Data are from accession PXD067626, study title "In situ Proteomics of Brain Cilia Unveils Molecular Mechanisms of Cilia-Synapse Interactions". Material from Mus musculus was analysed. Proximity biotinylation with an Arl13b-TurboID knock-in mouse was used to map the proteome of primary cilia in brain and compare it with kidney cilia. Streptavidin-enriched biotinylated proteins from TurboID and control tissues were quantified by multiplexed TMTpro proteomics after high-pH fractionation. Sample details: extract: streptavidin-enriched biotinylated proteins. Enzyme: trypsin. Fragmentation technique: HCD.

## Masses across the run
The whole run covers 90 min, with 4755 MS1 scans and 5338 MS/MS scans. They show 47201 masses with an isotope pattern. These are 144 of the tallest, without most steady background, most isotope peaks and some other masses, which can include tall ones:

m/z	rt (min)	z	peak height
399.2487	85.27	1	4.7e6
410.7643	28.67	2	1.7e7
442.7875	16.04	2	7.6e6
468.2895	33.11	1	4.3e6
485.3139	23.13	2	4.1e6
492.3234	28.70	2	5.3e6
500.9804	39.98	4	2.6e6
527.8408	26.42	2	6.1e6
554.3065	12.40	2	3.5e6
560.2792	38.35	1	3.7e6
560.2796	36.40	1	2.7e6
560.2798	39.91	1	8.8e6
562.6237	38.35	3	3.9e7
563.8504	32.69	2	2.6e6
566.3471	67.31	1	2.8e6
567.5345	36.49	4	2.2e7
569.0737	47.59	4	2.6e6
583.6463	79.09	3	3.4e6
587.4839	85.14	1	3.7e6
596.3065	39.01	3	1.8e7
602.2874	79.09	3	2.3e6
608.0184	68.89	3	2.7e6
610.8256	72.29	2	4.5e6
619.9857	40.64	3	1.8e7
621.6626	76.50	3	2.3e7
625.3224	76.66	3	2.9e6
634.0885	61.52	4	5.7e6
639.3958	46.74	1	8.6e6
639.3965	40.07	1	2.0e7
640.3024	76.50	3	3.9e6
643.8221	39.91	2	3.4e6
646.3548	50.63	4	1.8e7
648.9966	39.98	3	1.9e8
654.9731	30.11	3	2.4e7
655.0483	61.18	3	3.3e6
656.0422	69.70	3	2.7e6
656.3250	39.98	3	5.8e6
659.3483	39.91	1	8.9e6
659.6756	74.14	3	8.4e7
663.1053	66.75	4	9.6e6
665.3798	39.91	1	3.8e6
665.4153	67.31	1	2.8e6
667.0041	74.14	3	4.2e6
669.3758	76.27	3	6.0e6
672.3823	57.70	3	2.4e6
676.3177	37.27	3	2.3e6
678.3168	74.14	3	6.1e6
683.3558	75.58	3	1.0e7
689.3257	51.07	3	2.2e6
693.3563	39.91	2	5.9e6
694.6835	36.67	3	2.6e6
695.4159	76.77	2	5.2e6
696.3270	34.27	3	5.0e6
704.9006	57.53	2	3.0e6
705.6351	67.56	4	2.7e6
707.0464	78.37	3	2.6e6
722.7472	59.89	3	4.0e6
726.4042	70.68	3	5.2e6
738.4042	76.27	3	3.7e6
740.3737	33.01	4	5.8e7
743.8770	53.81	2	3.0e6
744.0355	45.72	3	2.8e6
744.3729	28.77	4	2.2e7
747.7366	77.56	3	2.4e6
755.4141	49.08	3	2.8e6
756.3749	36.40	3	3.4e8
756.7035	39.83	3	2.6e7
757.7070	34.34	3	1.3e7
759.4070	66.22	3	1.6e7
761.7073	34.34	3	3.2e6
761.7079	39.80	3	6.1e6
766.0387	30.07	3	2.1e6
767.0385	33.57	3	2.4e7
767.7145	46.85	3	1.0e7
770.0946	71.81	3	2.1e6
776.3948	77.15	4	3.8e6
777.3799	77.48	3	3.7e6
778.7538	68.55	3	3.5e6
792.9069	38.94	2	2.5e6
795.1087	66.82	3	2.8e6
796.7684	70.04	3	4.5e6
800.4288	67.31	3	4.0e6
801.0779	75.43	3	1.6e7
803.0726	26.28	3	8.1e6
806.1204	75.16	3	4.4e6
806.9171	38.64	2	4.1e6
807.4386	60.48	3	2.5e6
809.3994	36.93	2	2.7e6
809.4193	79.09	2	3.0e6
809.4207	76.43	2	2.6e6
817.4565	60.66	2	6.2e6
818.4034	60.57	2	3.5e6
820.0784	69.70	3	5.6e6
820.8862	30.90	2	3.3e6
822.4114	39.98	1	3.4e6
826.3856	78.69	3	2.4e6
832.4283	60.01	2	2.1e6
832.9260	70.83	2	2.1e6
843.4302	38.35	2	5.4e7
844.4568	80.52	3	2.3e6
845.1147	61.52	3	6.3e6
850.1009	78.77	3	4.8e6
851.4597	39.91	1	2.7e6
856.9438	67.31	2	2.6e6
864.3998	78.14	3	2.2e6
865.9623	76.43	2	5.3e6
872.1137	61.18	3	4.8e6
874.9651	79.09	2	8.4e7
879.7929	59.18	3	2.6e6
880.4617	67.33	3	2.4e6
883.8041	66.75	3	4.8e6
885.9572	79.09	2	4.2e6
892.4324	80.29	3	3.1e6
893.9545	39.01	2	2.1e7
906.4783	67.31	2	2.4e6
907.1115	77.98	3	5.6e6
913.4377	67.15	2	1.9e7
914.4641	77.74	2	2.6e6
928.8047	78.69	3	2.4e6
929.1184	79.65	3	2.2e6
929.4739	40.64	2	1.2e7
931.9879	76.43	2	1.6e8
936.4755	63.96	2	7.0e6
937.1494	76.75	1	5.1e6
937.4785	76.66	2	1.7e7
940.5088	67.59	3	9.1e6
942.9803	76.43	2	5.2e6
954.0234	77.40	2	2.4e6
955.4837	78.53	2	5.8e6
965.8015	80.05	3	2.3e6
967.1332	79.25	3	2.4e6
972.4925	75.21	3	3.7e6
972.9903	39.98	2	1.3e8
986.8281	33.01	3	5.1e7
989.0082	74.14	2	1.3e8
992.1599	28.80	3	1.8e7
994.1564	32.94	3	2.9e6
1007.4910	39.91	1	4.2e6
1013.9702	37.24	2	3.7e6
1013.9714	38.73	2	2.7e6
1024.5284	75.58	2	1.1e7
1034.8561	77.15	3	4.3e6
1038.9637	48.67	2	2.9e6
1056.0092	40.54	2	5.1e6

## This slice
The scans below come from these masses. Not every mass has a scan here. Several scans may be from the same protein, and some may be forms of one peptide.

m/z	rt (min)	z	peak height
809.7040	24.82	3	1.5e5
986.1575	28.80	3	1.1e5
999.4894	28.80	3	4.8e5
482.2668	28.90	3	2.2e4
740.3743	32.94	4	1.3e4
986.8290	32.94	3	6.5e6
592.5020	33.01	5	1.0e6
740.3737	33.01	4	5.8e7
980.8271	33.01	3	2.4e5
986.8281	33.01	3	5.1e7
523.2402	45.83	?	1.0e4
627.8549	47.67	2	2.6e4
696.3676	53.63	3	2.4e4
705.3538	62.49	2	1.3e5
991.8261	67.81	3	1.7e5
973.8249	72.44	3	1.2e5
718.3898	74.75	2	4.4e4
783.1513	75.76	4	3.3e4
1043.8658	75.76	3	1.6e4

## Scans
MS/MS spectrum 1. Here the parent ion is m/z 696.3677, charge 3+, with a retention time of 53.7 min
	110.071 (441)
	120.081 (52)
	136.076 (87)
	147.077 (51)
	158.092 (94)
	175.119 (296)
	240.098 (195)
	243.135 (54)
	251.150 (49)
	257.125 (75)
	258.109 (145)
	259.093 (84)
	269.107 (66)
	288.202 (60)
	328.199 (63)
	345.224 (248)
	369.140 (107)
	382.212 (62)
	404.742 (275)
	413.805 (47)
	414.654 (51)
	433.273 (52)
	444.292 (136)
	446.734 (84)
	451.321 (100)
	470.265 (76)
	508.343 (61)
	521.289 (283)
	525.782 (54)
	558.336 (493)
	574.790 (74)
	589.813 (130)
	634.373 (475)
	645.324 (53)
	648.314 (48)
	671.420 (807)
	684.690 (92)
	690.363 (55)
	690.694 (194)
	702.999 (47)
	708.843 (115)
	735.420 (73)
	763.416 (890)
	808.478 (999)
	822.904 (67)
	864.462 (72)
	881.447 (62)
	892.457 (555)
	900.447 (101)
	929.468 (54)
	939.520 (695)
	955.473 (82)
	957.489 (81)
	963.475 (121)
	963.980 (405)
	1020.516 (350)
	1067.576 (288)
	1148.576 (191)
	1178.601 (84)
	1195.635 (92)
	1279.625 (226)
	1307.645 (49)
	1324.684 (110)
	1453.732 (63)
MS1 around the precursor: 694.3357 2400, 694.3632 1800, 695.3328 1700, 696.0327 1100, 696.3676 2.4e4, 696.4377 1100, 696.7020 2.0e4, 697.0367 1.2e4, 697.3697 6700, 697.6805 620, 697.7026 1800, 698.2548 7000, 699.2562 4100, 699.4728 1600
Peptide call: [TMTpro]-SELEEQQMHLNVGLR - secure, 99%
Fragment annotation:
	110.071 (441) (imm H)
	120.081 (52) (unassigned)
	136.076 (87) (unassigned)
	147.077 (51) (unassigned)
	158.092 (94) (y1-17)
	175.119 (296) (y1)
	240.098 (195) (internal-EQ-18)
	243.135 (54) (internal-EL)
	251.150 (49) (internal-HL)
	257.125 (75) (internal-QQ)
	258.109 (145) (internal-EQ)
	259.093 (84) (internal-EE)
	269.107 (66) (internal-MH)
	288.202 (60) (y2)
	328.199 (63) (y3-17)
	345.224 (248) (y3)
	369.140 (107) (unassigned)
	382.212 (62) (unassigned)
	404.742 (275) (y7^2)
	413.805 (47) (unassigned)
	414.654 (51) (unassigned)
	433.273 (52) (unassigned)
	444.292 (136) (y4)
	446.734 (84) (unassigned)
	451.321 (100) (unassigned)
	470.265 (76) (y8^2)
	508.343 (61) (unassigned)
	521.289 (283) (b2)
	525.782 (54) (y9-17^2)
	558.336 (493) (y5)
	574.790 (74) (unassigned)
	589.813 (130) (y10-17^2)
	634.373 (475) (b3)
	645.324 (53) (unassigned)
	648.314 (48) (unassigned)
	671.420 (807) (y6)
	684.690 (92) (unassigned)
	690.363 (55) (parent-18^3)
	690.694 (194) (parent-17^3)
	702.999 (47) (unassigned)
	708.843 (115) (b9^2)
	735.420 (73) (a4)
	763.416 (890) (b4)
	808.478 (999) (y7)
	822.904 (67) (unassigned)
	864.462 (72) (a5)
	881.447 (62) (unassigned)
	892.457 (555) (b5)
	900.447 (101) (b13^2)
	929.468 (54) (unassigned)
	939.520 (695) (y8)
	955.473 (82) (unassigned)
	957.489 (81) (unassigned)
	963.475 (121) (unassigned)
	963.980 (405) (unassigned)
	1020.516 (350) (b6)
	1067.576 (288) (y9)
	1148.576 (191) (b7)
	1178.601 (84) (y10-17)
	1195.635 (92) (y10)
	1279.625 (226) (b8)
	1307.645 (49) (y11-17)
	1324.684 (110) (y11)
	1453.732 (63) (y12)

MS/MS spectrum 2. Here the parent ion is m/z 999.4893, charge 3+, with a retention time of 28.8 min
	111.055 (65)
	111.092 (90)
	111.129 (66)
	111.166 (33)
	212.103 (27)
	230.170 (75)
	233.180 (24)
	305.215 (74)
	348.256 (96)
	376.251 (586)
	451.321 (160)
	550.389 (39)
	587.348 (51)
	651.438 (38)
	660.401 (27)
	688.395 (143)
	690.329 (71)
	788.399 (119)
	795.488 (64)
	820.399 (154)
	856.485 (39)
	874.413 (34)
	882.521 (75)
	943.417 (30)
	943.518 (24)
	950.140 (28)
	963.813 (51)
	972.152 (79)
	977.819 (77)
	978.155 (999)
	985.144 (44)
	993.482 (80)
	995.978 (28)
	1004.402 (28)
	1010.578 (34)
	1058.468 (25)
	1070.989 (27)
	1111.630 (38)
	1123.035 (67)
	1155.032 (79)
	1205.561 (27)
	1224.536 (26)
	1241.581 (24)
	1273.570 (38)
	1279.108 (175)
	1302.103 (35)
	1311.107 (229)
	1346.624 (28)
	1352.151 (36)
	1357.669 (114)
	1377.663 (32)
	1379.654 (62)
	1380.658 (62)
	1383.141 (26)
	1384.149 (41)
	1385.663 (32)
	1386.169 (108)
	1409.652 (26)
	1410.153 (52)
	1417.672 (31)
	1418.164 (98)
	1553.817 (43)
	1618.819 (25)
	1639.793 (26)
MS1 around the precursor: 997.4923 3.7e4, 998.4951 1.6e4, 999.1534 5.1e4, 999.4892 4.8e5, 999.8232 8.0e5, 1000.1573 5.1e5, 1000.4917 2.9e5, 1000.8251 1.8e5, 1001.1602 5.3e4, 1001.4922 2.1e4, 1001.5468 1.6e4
Peptide call: unassigned

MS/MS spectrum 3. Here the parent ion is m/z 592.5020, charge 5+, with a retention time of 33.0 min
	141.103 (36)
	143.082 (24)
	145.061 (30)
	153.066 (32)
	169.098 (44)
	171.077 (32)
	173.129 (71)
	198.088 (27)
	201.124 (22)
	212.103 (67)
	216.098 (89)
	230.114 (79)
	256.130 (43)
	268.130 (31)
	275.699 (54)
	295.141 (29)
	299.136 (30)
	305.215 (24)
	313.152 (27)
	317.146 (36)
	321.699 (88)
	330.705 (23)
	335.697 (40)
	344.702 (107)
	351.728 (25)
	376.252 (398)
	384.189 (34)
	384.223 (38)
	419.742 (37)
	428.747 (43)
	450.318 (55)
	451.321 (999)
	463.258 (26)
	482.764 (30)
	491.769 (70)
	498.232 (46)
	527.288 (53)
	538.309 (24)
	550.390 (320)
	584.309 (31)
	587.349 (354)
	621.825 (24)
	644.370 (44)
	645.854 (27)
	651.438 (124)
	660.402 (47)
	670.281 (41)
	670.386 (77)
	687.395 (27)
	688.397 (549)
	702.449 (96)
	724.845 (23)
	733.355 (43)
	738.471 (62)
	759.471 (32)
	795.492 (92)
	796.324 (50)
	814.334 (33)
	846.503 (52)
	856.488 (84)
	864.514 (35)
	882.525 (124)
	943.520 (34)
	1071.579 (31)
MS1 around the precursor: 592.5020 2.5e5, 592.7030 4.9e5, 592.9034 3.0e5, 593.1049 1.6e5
Peptide call: [TMTpro]-APNTPASGANGDGSMSQTQSGSTVK[TMTpro] - secure, 99%
Fragment annotation:
	141.103 (36) (internal-PA-28)
	143.082 (24) (unassigned)
	145.061 (30) (internal-SG)
	153.066 (32) (unassigned)
	169.098 (44) (internal-PA)
	171.077 (32) (unassigned)
	173.129 (71) (internal-TV-28)
	198.088 (27) (internal-NT-18)
	201.124 (22) (internal-TV)
	212.103 (67) (internal-PN)
	216.098 (89) (internal-NT)
	230.114 (79) (internal-QT)
	256.130 (43) (internal-PAS)
	268.130 (31) (unassigned)
	275.699 (54) (y2^2)
	295.141 (29) (internal-PNT-18)
	299.136 (30) (internal-SQT-18)
	305.215 (24) (cleaved tag)
	313.152 (27) (internal-PNT)
	317.146 (36) (internal-SQT)
	321.699 (88) (unassigned)
	330.705 (23) (unassigned)
	335.697 (40) (unassigned)
	344.702 (107) (unassigned)
	351.728 (25) (unassigned)
	376.252 (398) (b1)
	384.189 (34) (internal-NTPA)
	384.223 (38) (unassigned)
	419.742 (37) (unassigned)
	428.747 (43) (unassigned)
	450.318 (55) (unassigned)
	451.321 (999) (y1)
	463.258 (26) (unassigned)
	482.764 (30) (unassigned)
	491.769 (70) (unassigned)
	498.232 (46) (internal-PASGAN)
	527.288 (53) (unassigned)
	538.309 (24) (unassigned)
	550.390 (320) (y2)
	584.309 (31) (unassigned)
	587.349 (354) (b3)
	621.825 (24) (unassigned)
	644.370 (44) (unassigned)
	645.854 (27) (unassigned)
	651.438 (124) (y3)
	660.402 (47) (a4)
	670.281 (41) (unassigned)
	670.386 (77) (b4-18)
	687.395 (27) (unassigned)
	688.397 (549) (b4)
	702.449 (96) (unassigned)
	724.845 (23) (unassigned)
	733.355 (43) (unassigned)
	738.471 (62) (y4)
	759.471 (32) (unassigned)
	795.492 (92) (y5)
	796.324 (50) (unassigned)
	814.334 (33) (unassigned)
	846.503 (52) (unassigned)
	856.488 (84) (b6)
	864.514 (35) (y6-18)
	882.525 (124) (y6)
	943.520 (34) (b7)
	1071.579 (31) (b9)

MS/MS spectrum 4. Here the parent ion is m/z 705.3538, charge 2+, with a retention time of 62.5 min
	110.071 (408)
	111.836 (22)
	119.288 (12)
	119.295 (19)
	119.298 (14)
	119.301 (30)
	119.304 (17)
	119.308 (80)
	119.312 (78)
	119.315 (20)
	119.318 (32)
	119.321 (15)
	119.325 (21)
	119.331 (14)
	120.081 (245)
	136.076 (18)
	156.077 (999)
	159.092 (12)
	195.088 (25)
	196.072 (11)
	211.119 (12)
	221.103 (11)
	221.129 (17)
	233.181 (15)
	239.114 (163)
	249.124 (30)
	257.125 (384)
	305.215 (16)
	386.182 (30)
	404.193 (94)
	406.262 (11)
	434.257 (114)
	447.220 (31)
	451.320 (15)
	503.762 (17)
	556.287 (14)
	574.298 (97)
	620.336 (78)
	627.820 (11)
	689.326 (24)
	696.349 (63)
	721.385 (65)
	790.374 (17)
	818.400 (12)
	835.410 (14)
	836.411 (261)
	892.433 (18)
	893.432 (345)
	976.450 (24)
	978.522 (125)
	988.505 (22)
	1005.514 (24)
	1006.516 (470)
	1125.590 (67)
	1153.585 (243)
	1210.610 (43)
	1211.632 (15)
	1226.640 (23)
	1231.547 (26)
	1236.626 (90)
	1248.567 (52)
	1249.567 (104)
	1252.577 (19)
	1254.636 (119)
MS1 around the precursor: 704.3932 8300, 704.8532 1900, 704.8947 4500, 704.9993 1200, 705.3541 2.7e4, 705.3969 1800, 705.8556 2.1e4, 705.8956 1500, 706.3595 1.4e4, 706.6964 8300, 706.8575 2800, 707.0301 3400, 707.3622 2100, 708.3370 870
Peptide call: [TMTpro]-EWTDGLFTH - secure, 99%
Fragment annotation:
	110.071 (408) (imm H)
	111.836 (22) (unassigned)
	119.288 (12) (unassigned)
	119.295 (19) (unassigned)
	119.298 (14) (unassigned)
	119.301 (30) (unassigned)
	119.304 (17) (unassigned)
	119.308 (80) (unassigned)
	119.312 (78) (unassigned)
	119.315 (20) (unassigned)
	119.318 (32) (unassigned)
	119.321 (15) (unassigned)
	119.325 (21) (unassigned)
	119.331 (14) (unassigned)
	120.081 (245) (imm F)
	136.076 (18) (unassigned)
	156.077 (999) (y1)
	159.092 (12) (imm W)
	195.088 (25) (unassigned)
	196.072 (11) (unassigned)
	211.119 (12) (unassigned)
	221.103 (11) (unassigned)
	221.129 (17) (internal-FT-28)
	233.181 (15) (unassigned)
	239.114 (163) (y2-18)
	249.124 (30) (internal-FT)
	257.125 (384) (y2)
	305.215 (16) (cleaved tag)
	386.182 (30) (y3-18)
	404.193 (94) (y3)
	406.262 (11) (a1)
	434.257 (114) (b1)
	447.220 (31) (unassigned)
	451.320 (15) (unassigned)
	503.762 (17) (unassigned)
	556.287 (14) (y5-18)
	574.298 (97) (y5)
	620.336 (78) (b2)
	627.820 (11) (unassigned)
	689.326 (24) (y6)
	696.349 (63) (parent-18^2)
	721.385 (65) (b3)
	790.374 (17) (y7)
	818.400 (12) (b4-18)
	835.410 (14) (unassigned)
	836.411 (261) (b4)
	892.433 (18) (unassigned)
	893.432 (345) (b5)
	976.450 (24) (y8)
	978.522 (125) (a6)
	988.505 (22) (b6-18)
	1005.514 (24) (unassigned)
	1006.516 (470) (b6)
	1125.590 (67) (a7)
	1153.585 (243) (b7)
	1210.610 (43) (unassigned)
	1211.632 (15) (unassigned)
	1226.640 (23) (a8)
	1231.547 (26) (unassigned)
	1236.626 (90) (b8-18)
	1248.567 (52) (unassigned)
	1249.567 (104) (unassigned)
	1252.577 (19) (unassigned)
	1254.636 (119) (b8)

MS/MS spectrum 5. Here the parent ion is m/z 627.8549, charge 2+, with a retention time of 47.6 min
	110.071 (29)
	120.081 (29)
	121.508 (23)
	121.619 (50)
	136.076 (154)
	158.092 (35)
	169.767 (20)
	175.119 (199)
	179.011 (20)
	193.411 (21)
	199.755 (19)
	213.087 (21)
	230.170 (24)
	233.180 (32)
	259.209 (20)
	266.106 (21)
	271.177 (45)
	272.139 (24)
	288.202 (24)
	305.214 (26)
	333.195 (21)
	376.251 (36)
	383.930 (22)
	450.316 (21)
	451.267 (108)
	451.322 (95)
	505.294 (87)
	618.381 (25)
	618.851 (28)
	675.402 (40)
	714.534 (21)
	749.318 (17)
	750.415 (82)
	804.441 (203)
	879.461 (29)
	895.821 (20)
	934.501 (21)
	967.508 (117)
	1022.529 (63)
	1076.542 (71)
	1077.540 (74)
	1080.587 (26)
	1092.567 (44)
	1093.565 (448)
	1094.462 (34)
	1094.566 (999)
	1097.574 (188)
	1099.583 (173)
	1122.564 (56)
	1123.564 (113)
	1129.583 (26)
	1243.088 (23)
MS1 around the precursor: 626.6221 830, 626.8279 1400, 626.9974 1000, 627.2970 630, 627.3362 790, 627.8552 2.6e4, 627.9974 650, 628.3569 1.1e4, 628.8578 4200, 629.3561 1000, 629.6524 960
Peptide call: [TMTpro]-AELGEYIR - secure, 99%
Fragment annotation:
	110.071 (29) (unassigned)
	120.081 (29) (unassigned)
	121.508 (23) (unassigned)
	121.619 (50) (unassigned)
	136.076 (154) (imm Y)
	158.092 (35) (y1-17)
	169.767 (20) (unassigned)
	175.119 (199) (y1)
	179.011 (20) (unassigned)
	193.411 (21) (unassigned)
	199.755 (19) (unassigned)
	213.087 (21) (unassigned)
	230.170 (24) (unassigned)
	233.180 (32) (unassigned)
	259.209 (20) (unassigned)
	266.106 (21) (unassigned)
	271.177 (45) (y2-17)
	272.139 (24) (unassigned)
	288.202 (24) (y2)
	305.214 (26) (cleaved tag)
	333.195 (21) (unassigned)
	376.251 (36) (b1)
	383.930 (22) (unassigned)
	450.316 (21) (unassigned)
	451.267 (108) (y3)
	451.322 (95) (unassigned)
	505.294 (87) (b2)
	618.381 (25) (b3)
	618.851 (28) (parent-18^2)
	675.402 (40) (b4)
	714.534 (21) (unassigned)
	749.318 (17) (unassigned)
	750.415 (82) (y6)
	804.441 (203) (b5)
	879.461 (29) (y7)
	895.821 (20) (unassigned)
	934.501 (21) (unassigned)
	967.508 (117) (b6)
	1022.529 (63) (unassigned)
	1076.542 (71) (unassigned)
	1077.540 (74) (unassigned)
	1080.587 (26) (b7)
	1092.567 (44) (unassigned)
	1093.565 (448) (unassigned)
	1094.462 (34) (unassigned)
	1094.566 (999) (unassigned)
	1097.574 (188) (unassigned)
	1099.583 (173) (unassigned)
	1122.564 (56) (unassigned)
	1123.564 (113) (unassigned)
	1129.583 (26) (unassigned)
	1243.088 (23) (unassigned)

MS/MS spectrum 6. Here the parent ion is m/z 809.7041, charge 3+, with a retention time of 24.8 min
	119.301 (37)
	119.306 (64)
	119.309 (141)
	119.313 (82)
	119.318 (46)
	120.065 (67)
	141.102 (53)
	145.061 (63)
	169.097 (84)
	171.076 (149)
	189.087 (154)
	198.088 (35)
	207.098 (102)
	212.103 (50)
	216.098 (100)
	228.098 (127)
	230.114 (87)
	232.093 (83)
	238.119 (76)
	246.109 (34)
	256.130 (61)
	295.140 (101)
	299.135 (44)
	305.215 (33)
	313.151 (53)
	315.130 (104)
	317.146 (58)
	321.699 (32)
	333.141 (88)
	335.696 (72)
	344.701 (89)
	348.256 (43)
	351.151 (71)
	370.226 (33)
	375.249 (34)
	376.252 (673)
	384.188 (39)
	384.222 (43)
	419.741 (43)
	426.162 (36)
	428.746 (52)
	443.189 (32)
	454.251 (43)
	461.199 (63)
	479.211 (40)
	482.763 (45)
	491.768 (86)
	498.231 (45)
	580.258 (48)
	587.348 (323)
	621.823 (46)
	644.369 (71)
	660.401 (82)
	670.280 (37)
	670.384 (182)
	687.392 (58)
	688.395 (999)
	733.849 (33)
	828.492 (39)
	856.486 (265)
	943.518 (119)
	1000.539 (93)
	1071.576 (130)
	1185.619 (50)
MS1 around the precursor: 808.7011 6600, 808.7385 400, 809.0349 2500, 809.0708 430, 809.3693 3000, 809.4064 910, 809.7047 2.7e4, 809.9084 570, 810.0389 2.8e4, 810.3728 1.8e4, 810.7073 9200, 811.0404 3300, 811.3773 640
Against scan 3, this peptide measures about 531.38 Da lighter. The peaks in common include that scan's b1, b3, b4, b6, b7 and b9. Moved by the same mass: scan 3's y6 to 351.151 (y4 here).
Peptide call: [TMTpro]-APNTPASGANGDGSMSQTQSGST - secure, 99%
Fragment annotation:
	119.301 (37) (unassigned)
	119.306 (64) (unassigned)
	119.309 (141) (unassigned)
	119.313 (82) (unassigned)
	119.318 (46) (unassigned)
	120.065 (67) (y1)
	141.102 (53) (internal-PA-28)
	145.061 (63) (internal-SG)
	169.097 (84) (internal-PA)
	171.076 (149) (unassigned)
	189.087 (154) (y2-18)
	198.088 (35) (internal-NT-18)
	207.098 (102) (y2)
	212.103 (50) (internal-PN)
	216.098 (100) (internal-NT)
	228.098 (127) (unassigned)
	230.114 (87) (internal-QT)
	232.093 (83) (internal-SGS)
	238.119 (76) (internal-PAS-18)
	246.109 (34) (y3-18)
	256.130 (61) (internal-PAS)
	295.140 (101) (internal-PNT-18)
	299.135 (44) (internal-SQT-18)
	305.215 (33) (cleaved tag)
	313.151 (53) (internal-PNT)
	315.130 (104) (unassigned)
	317.146 (58) (internal-SQT)
	321.699 (32) (unassigned)
	333.141 (88) (y4-18)
	335.696 (72) (unassigned)
	344.701 (89) (unassigned)
	348.256 (43) (a1)
	351.151 (71) (y4)
	370.226 (33) (unassigned)
	375.249 (34) (unassigned)
	376.252 (673) (b1)
	384.188 (39) (internal-NTPA)
	384.222 (43) (unassigned)
	419.741 (43) (unassigned)
	426.162 (36) (unassigned)
	428.746 (52) (unassigned)
	443.189 (32) (unassigned)
	454.251 (43) (unassigned)
	461.199 (63) (y5-18)
	479.211 (40) (y5)
	482.763 (45) (unassigned)
	491.768 (86) (unassigned)
	498.231 (45) (internal-PASGAN)
	580.258 (48) (y6)
	587.348 (323) (b3)
	621.823 (46) (unassigned)
	644.369 (71) (unassigned)
	660.401 (82) (a4)
	670.280 (37) (unassigned)
	670.384 (182) (b4-18)
	687.392 (58) (unassigned)
	688.395 (999) (b4)
	733.849 (33) (unassigned)
	828.492 (39) (a6)
	856.486 (265) (b6)
	943.518 (119) (b7)
	1000.539 (93) (b8)
	1071.576 (130) (b9)
	1185.619 (50) (b10)

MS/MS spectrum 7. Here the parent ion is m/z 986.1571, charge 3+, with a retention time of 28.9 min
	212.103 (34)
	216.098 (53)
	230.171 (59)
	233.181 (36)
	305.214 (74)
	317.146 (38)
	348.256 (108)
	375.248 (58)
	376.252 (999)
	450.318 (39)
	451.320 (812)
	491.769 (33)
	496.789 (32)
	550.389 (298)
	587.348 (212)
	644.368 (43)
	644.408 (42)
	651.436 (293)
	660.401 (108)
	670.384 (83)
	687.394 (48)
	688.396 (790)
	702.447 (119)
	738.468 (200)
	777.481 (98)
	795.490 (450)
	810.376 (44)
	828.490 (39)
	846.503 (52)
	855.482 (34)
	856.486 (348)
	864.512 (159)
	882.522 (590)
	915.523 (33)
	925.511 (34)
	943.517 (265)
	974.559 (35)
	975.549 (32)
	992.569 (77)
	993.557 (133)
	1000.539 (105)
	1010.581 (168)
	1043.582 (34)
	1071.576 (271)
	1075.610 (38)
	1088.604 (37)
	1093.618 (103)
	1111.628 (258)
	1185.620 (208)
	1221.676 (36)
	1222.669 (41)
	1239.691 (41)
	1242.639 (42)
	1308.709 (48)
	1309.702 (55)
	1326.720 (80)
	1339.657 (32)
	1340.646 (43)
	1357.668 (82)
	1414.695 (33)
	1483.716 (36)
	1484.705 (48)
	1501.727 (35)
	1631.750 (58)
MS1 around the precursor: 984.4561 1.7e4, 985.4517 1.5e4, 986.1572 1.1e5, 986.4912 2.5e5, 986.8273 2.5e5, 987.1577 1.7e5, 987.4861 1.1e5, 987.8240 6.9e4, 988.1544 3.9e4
Peptide call: no reliable match

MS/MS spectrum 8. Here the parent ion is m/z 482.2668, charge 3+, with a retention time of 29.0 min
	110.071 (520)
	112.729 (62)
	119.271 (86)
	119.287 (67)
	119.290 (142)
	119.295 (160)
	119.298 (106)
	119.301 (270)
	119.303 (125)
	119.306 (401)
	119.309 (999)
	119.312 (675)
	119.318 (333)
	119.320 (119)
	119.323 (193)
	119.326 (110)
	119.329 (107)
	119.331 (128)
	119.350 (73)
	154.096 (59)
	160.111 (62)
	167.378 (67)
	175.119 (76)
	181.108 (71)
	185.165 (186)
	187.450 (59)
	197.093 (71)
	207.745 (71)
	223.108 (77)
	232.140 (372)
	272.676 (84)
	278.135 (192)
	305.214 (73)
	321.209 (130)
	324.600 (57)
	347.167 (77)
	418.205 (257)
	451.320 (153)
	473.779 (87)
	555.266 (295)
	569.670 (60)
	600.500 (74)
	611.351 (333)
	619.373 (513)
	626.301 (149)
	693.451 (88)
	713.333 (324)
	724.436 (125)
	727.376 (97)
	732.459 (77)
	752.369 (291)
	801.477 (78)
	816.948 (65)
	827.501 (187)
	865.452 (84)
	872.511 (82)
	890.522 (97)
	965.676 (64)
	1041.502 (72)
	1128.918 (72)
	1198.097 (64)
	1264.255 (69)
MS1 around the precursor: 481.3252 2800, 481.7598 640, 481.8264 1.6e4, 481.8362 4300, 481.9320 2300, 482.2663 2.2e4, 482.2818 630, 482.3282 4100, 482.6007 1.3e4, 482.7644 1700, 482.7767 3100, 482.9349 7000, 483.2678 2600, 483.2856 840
Peptide call: [TMTpro]-VSAGLSAHADGR - secure, 99%
Fragment annotation:
	110.071 (520) (imm H)
	112.729 (62) (unassigned)
	119.271 (86) (unassigned)
	119.287 (67) (unassigned)
	119.290 (142) (unassigned)
	119.295 (160) (unassigned)
	119.298 (106) (unassigned)
	119.301 (270) (unassigned)
	119.303 (125) (unassigned)
	119.306 (401) (unassigned)
	119.309 (999) (unassigned)
	119.312 (675) (unassigned)
	119.318 (333) (unassigned)
	119.320 (119) (unassigned)
	119.323 (193) (unassigned)
	119.326 (110) (unassigned)
	119.329 (107) (unassigned)
	119.331 (128) (unassigned)
	119.350 (73) (unassigned)
	154.096 (59) (unassigned)
	160.111 (62) (unassigned)
	167.378 (67) (unassigned)
	175.119 (76) (y1)
	181.108 (71) (unassigned)
	185.165 (186) (unassigned)
	187.450 (59) (unassigned)
	197.093 (71) (unassigned)
	207.745 (71) (unassigned)
	223.108 (77) (unassigned)
	232.140 (372) (y2)
	272.676 (84) (unassigned)
	278.135 (192) (y5^2)
	305.214 (73) (cleaved tag)
	321.209 (130) (unassigned)
	324.600 (57) (unassigned)
	347.167 (77) (y3)
	418.205 (257) (y4)
	451.320 (153) (unassigned)
	473.779 (87) (unassigned)
	555.266 (295) (y5)
	569.670 (60) (unassigned)
	600.500 (74) (unassigned)
	611.351 (333) (unassigned)
	619.373 (513) (b4)
	626.301 (149) (y6)
	693.451 (88) (unassigned)
	713.333 (324) (y7)
	724.436 (125) (unassigned)
	727.376 (97) (unassigned)
	732.459 (77) (b5)
	752.369 (291) (unassigned)
	801.477 (78) (b6-18)
	816.948 (65) (unassigned)
	827.501 (187) (unassigned)
	865.452 (84) (unassigned)
	872.511 (82) (b7-18)
	890.522 (97) (b7)
	965.676 (64) (unassigned)
	1041.502 (72) (y11)
	1128.918 (72) (unassigned)
	1198.097 (64) (unassigned)
	1264.255 (69) (unassigned)

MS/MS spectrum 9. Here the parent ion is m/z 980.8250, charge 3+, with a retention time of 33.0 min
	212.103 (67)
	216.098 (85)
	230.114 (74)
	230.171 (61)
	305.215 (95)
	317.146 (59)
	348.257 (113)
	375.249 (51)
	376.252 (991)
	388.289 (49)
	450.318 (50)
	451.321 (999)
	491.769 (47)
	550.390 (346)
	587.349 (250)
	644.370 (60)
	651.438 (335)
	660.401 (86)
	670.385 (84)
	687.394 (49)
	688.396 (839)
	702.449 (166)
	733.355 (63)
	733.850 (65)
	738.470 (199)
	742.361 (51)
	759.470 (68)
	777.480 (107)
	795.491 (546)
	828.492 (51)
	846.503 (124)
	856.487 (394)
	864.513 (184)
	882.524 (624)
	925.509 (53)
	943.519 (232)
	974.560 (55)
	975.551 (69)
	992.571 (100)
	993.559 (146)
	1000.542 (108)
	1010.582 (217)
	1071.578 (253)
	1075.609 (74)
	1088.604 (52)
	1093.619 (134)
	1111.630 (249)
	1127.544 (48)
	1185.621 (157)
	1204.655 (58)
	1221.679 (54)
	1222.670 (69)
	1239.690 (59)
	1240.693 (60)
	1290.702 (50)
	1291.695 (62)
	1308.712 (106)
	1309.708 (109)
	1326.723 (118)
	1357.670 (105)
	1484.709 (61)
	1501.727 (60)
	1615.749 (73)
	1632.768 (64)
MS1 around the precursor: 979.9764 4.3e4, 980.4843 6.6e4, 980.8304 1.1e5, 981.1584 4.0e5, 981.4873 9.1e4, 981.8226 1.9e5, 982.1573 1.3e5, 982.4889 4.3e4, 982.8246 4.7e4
Peptide call: unidentified

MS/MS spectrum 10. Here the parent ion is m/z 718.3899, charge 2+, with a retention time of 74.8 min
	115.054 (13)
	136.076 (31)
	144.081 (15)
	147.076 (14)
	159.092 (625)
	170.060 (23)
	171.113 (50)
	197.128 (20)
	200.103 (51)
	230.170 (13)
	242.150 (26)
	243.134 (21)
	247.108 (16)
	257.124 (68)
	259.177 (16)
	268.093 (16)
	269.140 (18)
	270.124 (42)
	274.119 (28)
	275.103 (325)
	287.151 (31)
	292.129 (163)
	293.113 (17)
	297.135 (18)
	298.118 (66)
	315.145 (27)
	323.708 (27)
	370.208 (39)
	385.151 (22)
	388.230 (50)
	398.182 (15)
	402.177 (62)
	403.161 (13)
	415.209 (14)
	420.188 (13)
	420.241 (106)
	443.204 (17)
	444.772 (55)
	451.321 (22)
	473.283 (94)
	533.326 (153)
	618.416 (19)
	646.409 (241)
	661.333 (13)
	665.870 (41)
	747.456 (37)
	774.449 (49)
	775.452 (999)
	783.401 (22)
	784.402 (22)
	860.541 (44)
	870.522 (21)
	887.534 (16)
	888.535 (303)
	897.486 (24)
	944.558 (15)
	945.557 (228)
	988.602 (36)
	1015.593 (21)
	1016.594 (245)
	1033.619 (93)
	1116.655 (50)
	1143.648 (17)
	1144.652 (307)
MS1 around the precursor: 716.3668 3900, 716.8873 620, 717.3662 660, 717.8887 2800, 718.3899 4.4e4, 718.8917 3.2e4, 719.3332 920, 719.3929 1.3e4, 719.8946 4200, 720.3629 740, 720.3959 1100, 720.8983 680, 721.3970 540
Peptide call: [TMTpro]-DILEIGAQWS - secure, 99%
Fragment annotation:
	115.054 (13) (unassigned)
	136.076 (31) (unassigned)
	144.081 (15) (unassigned)
	147.076 (14) (unassigned)
	159.092 (625) (imm W)
	170.060 (23) (unassigned)
	171.113 (50) (internal-IG)
	197.128 (20) (unassigned)
	200.103 (51) (internal-AQ)
	230.170 (13) (unassigned)
	242.150 (26) (internal-IGA)
	243.134 (21) (internal-LE)
	247.108 (16) (unassigned)
	257.124 (68) (internal-GAQ)
	259.177 (16) (unassigned)
	268.093 (16) (unassigned)
	269.140 (18) (unassigned)
	270.124 (42) (unassigned)
	274.119 (28) (y2-18)
	275.103 (325) (unassigned)
	287.151 (31) (internal-QW-28)
	292.129 (163) (y2)
	293.113 (17) (unassigned)
	297.135 (18) (unassigned)
	298.118 (66) (unassigned)
	315.145 (27) (internal-QW)
	323.708 (27) (unassigned)
	370.208 (39) (internal-IGAQ)
	385.151 (22) (unassigned)
	388.230 (50) (unassigned)
	398.182 (15) (unassigned)
	402.177 (62) (y3-18)
	403.161 (13) (y3-17)
	415.209 (14) (unassigned)
	420.188 (13) (y3)
	420.241 (106) (b1)
	443.204 (17) (internal-GAQW)
	444.772 (55) (unassigned)
	451.321 (22) (unassigned)
	473.283 (94) (unassigned)
	533.326 (153) (b2)
	618.416 (19) (a3)
	646.409 (241) (b3)
	661.333 (13) (y6)
	665.870 (41) (unassigned)
	747.456 (37) (a4)
	774.449 (49) (unassigned)
	775.452 (999) (b4)
	783.401 (22) (unassigned)
	784.402 (22) (unassigned)
	860.541 (44) (a5)
	870.522 (21) (b5-18)
	887.534 (16) (unassigned)
	888.535 (303) (b5)
	897.486 (24) (unassigned)
	944.558 (15) (unassigned)
	945.557 (228) (b6)
	988.602 (36) (a7)
	1015.593 (21) (unassigned)
	1016.594 (245) (b7)
	1033.619 (93) (unassigned)
	1116.655 (50) (a8)
	1143.648 (17) (unassigned)
	1144.652 (307) (b8)

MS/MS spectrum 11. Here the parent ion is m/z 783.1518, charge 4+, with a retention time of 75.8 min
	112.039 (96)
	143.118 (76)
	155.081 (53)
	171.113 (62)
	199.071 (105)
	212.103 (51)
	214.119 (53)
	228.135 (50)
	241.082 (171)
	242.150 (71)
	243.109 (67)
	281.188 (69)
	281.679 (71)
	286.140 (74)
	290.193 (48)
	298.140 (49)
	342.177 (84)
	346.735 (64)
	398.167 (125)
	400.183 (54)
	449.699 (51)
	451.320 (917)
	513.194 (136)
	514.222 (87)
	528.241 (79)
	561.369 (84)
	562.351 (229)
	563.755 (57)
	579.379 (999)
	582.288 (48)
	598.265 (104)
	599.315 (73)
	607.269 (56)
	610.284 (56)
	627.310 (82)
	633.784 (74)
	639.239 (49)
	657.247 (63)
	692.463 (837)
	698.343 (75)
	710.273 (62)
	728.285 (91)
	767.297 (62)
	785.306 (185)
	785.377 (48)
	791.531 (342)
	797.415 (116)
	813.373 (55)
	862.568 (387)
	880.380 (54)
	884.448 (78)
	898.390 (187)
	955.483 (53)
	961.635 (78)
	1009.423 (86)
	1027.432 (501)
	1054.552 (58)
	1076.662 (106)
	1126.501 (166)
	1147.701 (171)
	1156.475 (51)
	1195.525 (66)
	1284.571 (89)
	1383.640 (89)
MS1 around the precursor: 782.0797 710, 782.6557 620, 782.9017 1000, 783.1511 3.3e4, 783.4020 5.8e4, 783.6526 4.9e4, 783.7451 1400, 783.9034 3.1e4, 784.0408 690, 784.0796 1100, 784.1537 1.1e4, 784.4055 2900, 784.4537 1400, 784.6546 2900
Peptide call: [Acetyl]-SEPGGGEDGSAGLEVSAVQNVADVAVLQK[TMTpro] - probable, 90%
Fragment annotation:
	112.039 (96) (unassigned)
	143.118 (76) (internal-GL-28)
	155.081 (53) (internal-PG)
	171.113 (62) (internal-GL)
	199.071 (105) (unassigned)
	212.103 (51) (internal-PGG)
	214.119 (53) (internal-NV)
	228.135 (50) (internal-VQ)
	241.082 (171) (b2-18)
	242.150 (71) (internal-LQ)
	243.109 (67) (internal-QN)
	281.188 (69) (unassigned)
	281.679 (71) (y2-17^2)
	286.140 (74) (internal-VAD)
	290.193 (48) (y2^2)
	298.140 (49) (unassigned)
	342.177 (84) (internal-VQN)
	346.735 (64) (y3^2)
	398.167 (125) (internal-PGGGE)
	400.183 (54) (internal-NVAD)
	449.699 (51) (unassigned)
	451.320 (917) (y1)
	513.194 (136) (internal-PGGGED)
	514.222 (87) (unassigned)
	528.241 (79) (unassigned)
	561.369 (84) (y2-18)
	562.351 (229) (y2-17)
	563.755 (57) (unassigned)
	579.379 (999) (y2)
	582.288 (48) (unassigned)
	598.265 (104) (unassigned)
	599.315 (73) (unassigned)
	607.269 (56) (unassigned)
	610.284 (56) (unassigned)
	627.310 (82) (unassigned)
	633.784 (74) (unassigned)
	639.239 (49) (unassigned)
	657.247 (63) (unassigned)
	692.463 (837) (y3)
	698.343 (75) (unassigned)
	710.273 (62) (unassigned)
	728.285 (91) (unassigned)
	767.297 (62) (unassigned)
	785.306 (185) (unassigned)
	785.377 (48) (unassigned)
	791.531 (342) (y4)
	797.415 (116) (unassigned)
	813.373 (55) (unassigned)
	862.568 (387) (y5)
	880.380 (54) (unassigned)
	884.448 (78) (unassigned)
	898.390 (187) (unassigned)
	955.483 (53) (unassigned)
	961.635 (78) (y6)
	1009.423 (86) (unassigned)
	1027.432 (501) (unassigned)
	1054.552 (58) (unassigned)
	1076.662 (106) (y7)
	1126.501 (166) (unassigned)
	1147.701 (171) (y8)
	1156.475 (51) (b13)
	1195.525 (66) (unassigned)
	1284.571 (89) (unassigned)
	1383.640 (89) (unassigned)

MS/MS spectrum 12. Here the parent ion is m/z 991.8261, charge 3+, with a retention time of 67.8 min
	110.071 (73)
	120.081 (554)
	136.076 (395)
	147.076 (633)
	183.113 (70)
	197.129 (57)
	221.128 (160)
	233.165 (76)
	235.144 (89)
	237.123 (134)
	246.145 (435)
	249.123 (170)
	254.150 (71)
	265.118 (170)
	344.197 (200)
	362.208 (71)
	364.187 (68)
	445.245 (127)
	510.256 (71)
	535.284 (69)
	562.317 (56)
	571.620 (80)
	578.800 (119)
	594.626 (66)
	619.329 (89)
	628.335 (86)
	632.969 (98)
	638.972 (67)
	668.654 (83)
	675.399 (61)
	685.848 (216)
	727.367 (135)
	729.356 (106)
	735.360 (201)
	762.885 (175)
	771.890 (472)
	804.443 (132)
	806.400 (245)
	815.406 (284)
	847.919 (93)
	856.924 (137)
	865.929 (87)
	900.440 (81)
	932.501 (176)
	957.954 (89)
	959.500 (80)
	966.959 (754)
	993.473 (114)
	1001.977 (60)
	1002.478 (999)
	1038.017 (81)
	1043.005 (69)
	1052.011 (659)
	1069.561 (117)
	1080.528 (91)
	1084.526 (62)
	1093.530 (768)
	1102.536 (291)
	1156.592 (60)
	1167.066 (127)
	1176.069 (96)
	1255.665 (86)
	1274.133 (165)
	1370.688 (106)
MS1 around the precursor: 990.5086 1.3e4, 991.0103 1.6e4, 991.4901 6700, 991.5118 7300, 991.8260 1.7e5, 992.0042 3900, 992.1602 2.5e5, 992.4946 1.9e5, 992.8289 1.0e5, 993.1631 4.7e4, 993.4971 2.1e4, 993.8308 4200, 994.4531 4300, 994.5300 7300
Peptide call: [TMTpro]-QELEQHSVDTASTSDAVTFITYVQ - secure, 98%
Fragment annotation:
	110.071 (73) (imm H)
	120.081 (554) (imm F)
	136.076 (395) (imm Y)
	147.076 (633) (y1)
	183.113 (70) (unassigned)
	197.129 (57) (unassigned)
	221.128 (160) (internal-TF-28)
	233.165 (76) (unassigned)
	235.144 (89) (unassigned)
	237.123 (134) (internal-TY-28)
	246.145 (435) (y2)
	249.123 (170) (internal-TF)
	254.150 (71) (unassigned)
	265.118 (170) (internal-TY)
	344.197 (200) (internal-TFI-18)
	362.208 (71) (internal-TFI)
	364.187 (68) (internal-TYV)
	445.245 (127) (unassigned)
	510.256 (71) (y4)
	535.284 (69) (b6^2)
	562.317 (56) (b2)
	571.620 (80) (unassigned)
	578.800 (119) (b7^2)
	594.626 (66) (unassigned)
	619.329 (89) (b8-18^2)
	628.335 (86) (b8^2)
	632.969 (98) (unassigned)
	638.972 (67) (unassigned)
	668.654 (83) (unassigned)
	675.399 (61) (b3)
	685.848 (216) (b9^2)
	727.367 (135) (b10-18^2)
	729.356 (106) (unassigned)
	735.360 (201) (unassigned)
	762.885 (175) (b11-18^2)
	771.890 (472) (b11^2)
	804.443 (132) (b4)
	806.400 (245) (b12-18^2)
	815.406 (284) (b12^2)
	847.919 (93) (unassigned)
	856.924 (137) (b13-18^2)
	865.929 (87) (b13^2)
	900.440 (81) (b14-18^2)
	932.501 (176) (b5)
	957.954 (89) (b15-18^2)
	959.500 (80) (unassigned)
	966.959 (754) (b15^2)
	993.473 (114) (b16-18^2)
	1001.977 (60) (unassigned)
	1002.478 (999) (b16^2)
	1038.017 (81) (unassigned)
	1043.005 (69) (b17-18^2)
	1052.011 (659) (b17^2)
	1069.561 (117) (b6)
	1080.528 (91) (unassigned)
	1084.526 (62) (unassigned)
	1093.530 (768) (b18-18^2)
	1102.536 (291) (b18^2)
	1156.592 (60) (b7)
	1167.066 (127) (b19-18^2)
	1176.069 (96) (b19^2)
	1255.665 (86) (b8)
	1274.133 (165) (b21-18^2)
	1370.688 (106) (b9)

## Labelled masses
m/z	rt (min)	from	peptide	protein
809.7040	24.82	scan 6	[TMTpro]-APNTPASGANGDGSMSQTQSGST	Protease 1 (P15636) of Achromobacter lyticus, a contaminant
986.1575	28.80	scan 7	unlabelled	-
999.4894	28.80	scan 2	unlabelled	-
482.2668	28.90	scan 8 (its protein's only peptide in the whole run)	[TMTpro]-VSAGLSAHADGR	Epg5 (rests on one peptide)
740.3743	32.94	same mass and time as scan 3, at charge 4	[TMTpro]-APNTPASGANGDGSMSQTQSGSTVK[TMTpro]	Protease 1 (P15636) of Achromobacter lyticus, a contaminant
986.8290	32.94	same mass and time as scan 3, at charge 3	[TMTpro]-APNTPASGANGDGSMSQTQSGSTVK[TMTpro]	Protease 1 (P15636) of Achromobacter lyticus, a contaminant
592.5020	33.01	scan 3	[TMTpro]-APNTPASGANGDGSMSQTQSGSTVK[TMTpro]	Protease 1 (P15636) of Achromobacter lyticus, a contaminant
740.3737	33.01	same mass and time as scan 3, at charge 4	[TMTpro]-APNTPASGANGDGSMSQTQSGSTVK[TMTpro]	Protease 1 (P15636) of Achromobacter lyticus, a contaminant
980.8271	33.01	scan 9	unlabelled	-
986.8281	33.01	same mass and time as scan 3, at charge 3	[TMTpro]-APNTPASGANGDGSMSQTQSGSTVK[TMTpro]	Protease 1 (P15636) of Achromobacter lyticus, a contaminant
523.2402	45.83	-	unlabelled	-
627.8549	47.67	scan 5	[TMTpro]-AELGEYIR	Dync1h1
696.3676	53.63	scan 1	[TMTpro]-SELEEQQMHLNVGLR	Dync1h1
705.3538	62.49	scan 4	[TMTpro]-EWTDGLFTH	Dync1h1
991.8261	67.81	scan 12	[TMTpro]-QELEQHSVDTASTSDAVTFITYVQ	Dync1h1
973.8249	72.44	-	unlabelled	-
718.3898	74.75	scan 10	[TMTpro]-DILEIGAQWS	Psmd8
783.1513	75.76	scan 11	[Acetyl]-SEPGGGEDGSAGLEVSAVQNVADVAVLQK[TMTpro]	Dync1h1
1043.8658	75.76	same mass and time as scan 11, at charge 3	[Acetyl]-SEPGGGEDGSAGLEVSAVQNVADVAVLQK[TMTpro]	Dync1h1

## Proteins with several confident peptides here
- Scans 1, 4, 5, 11 and 12: 5 peptides of Cytoplasmic dynein 1 heavy chain 1 (Dync1h1, Q9JHU4). These scans cover residues 2-30, 1149-1172, 2272-2280, 2510-2517 and 3190-3204 of its 4644 residues.
- Scans 3 and 6: 2 peptides of Protease 1 (P15636, Achromobacter lyticus), a common contaminant. These scans cover residues 287-311 of its 653 residues.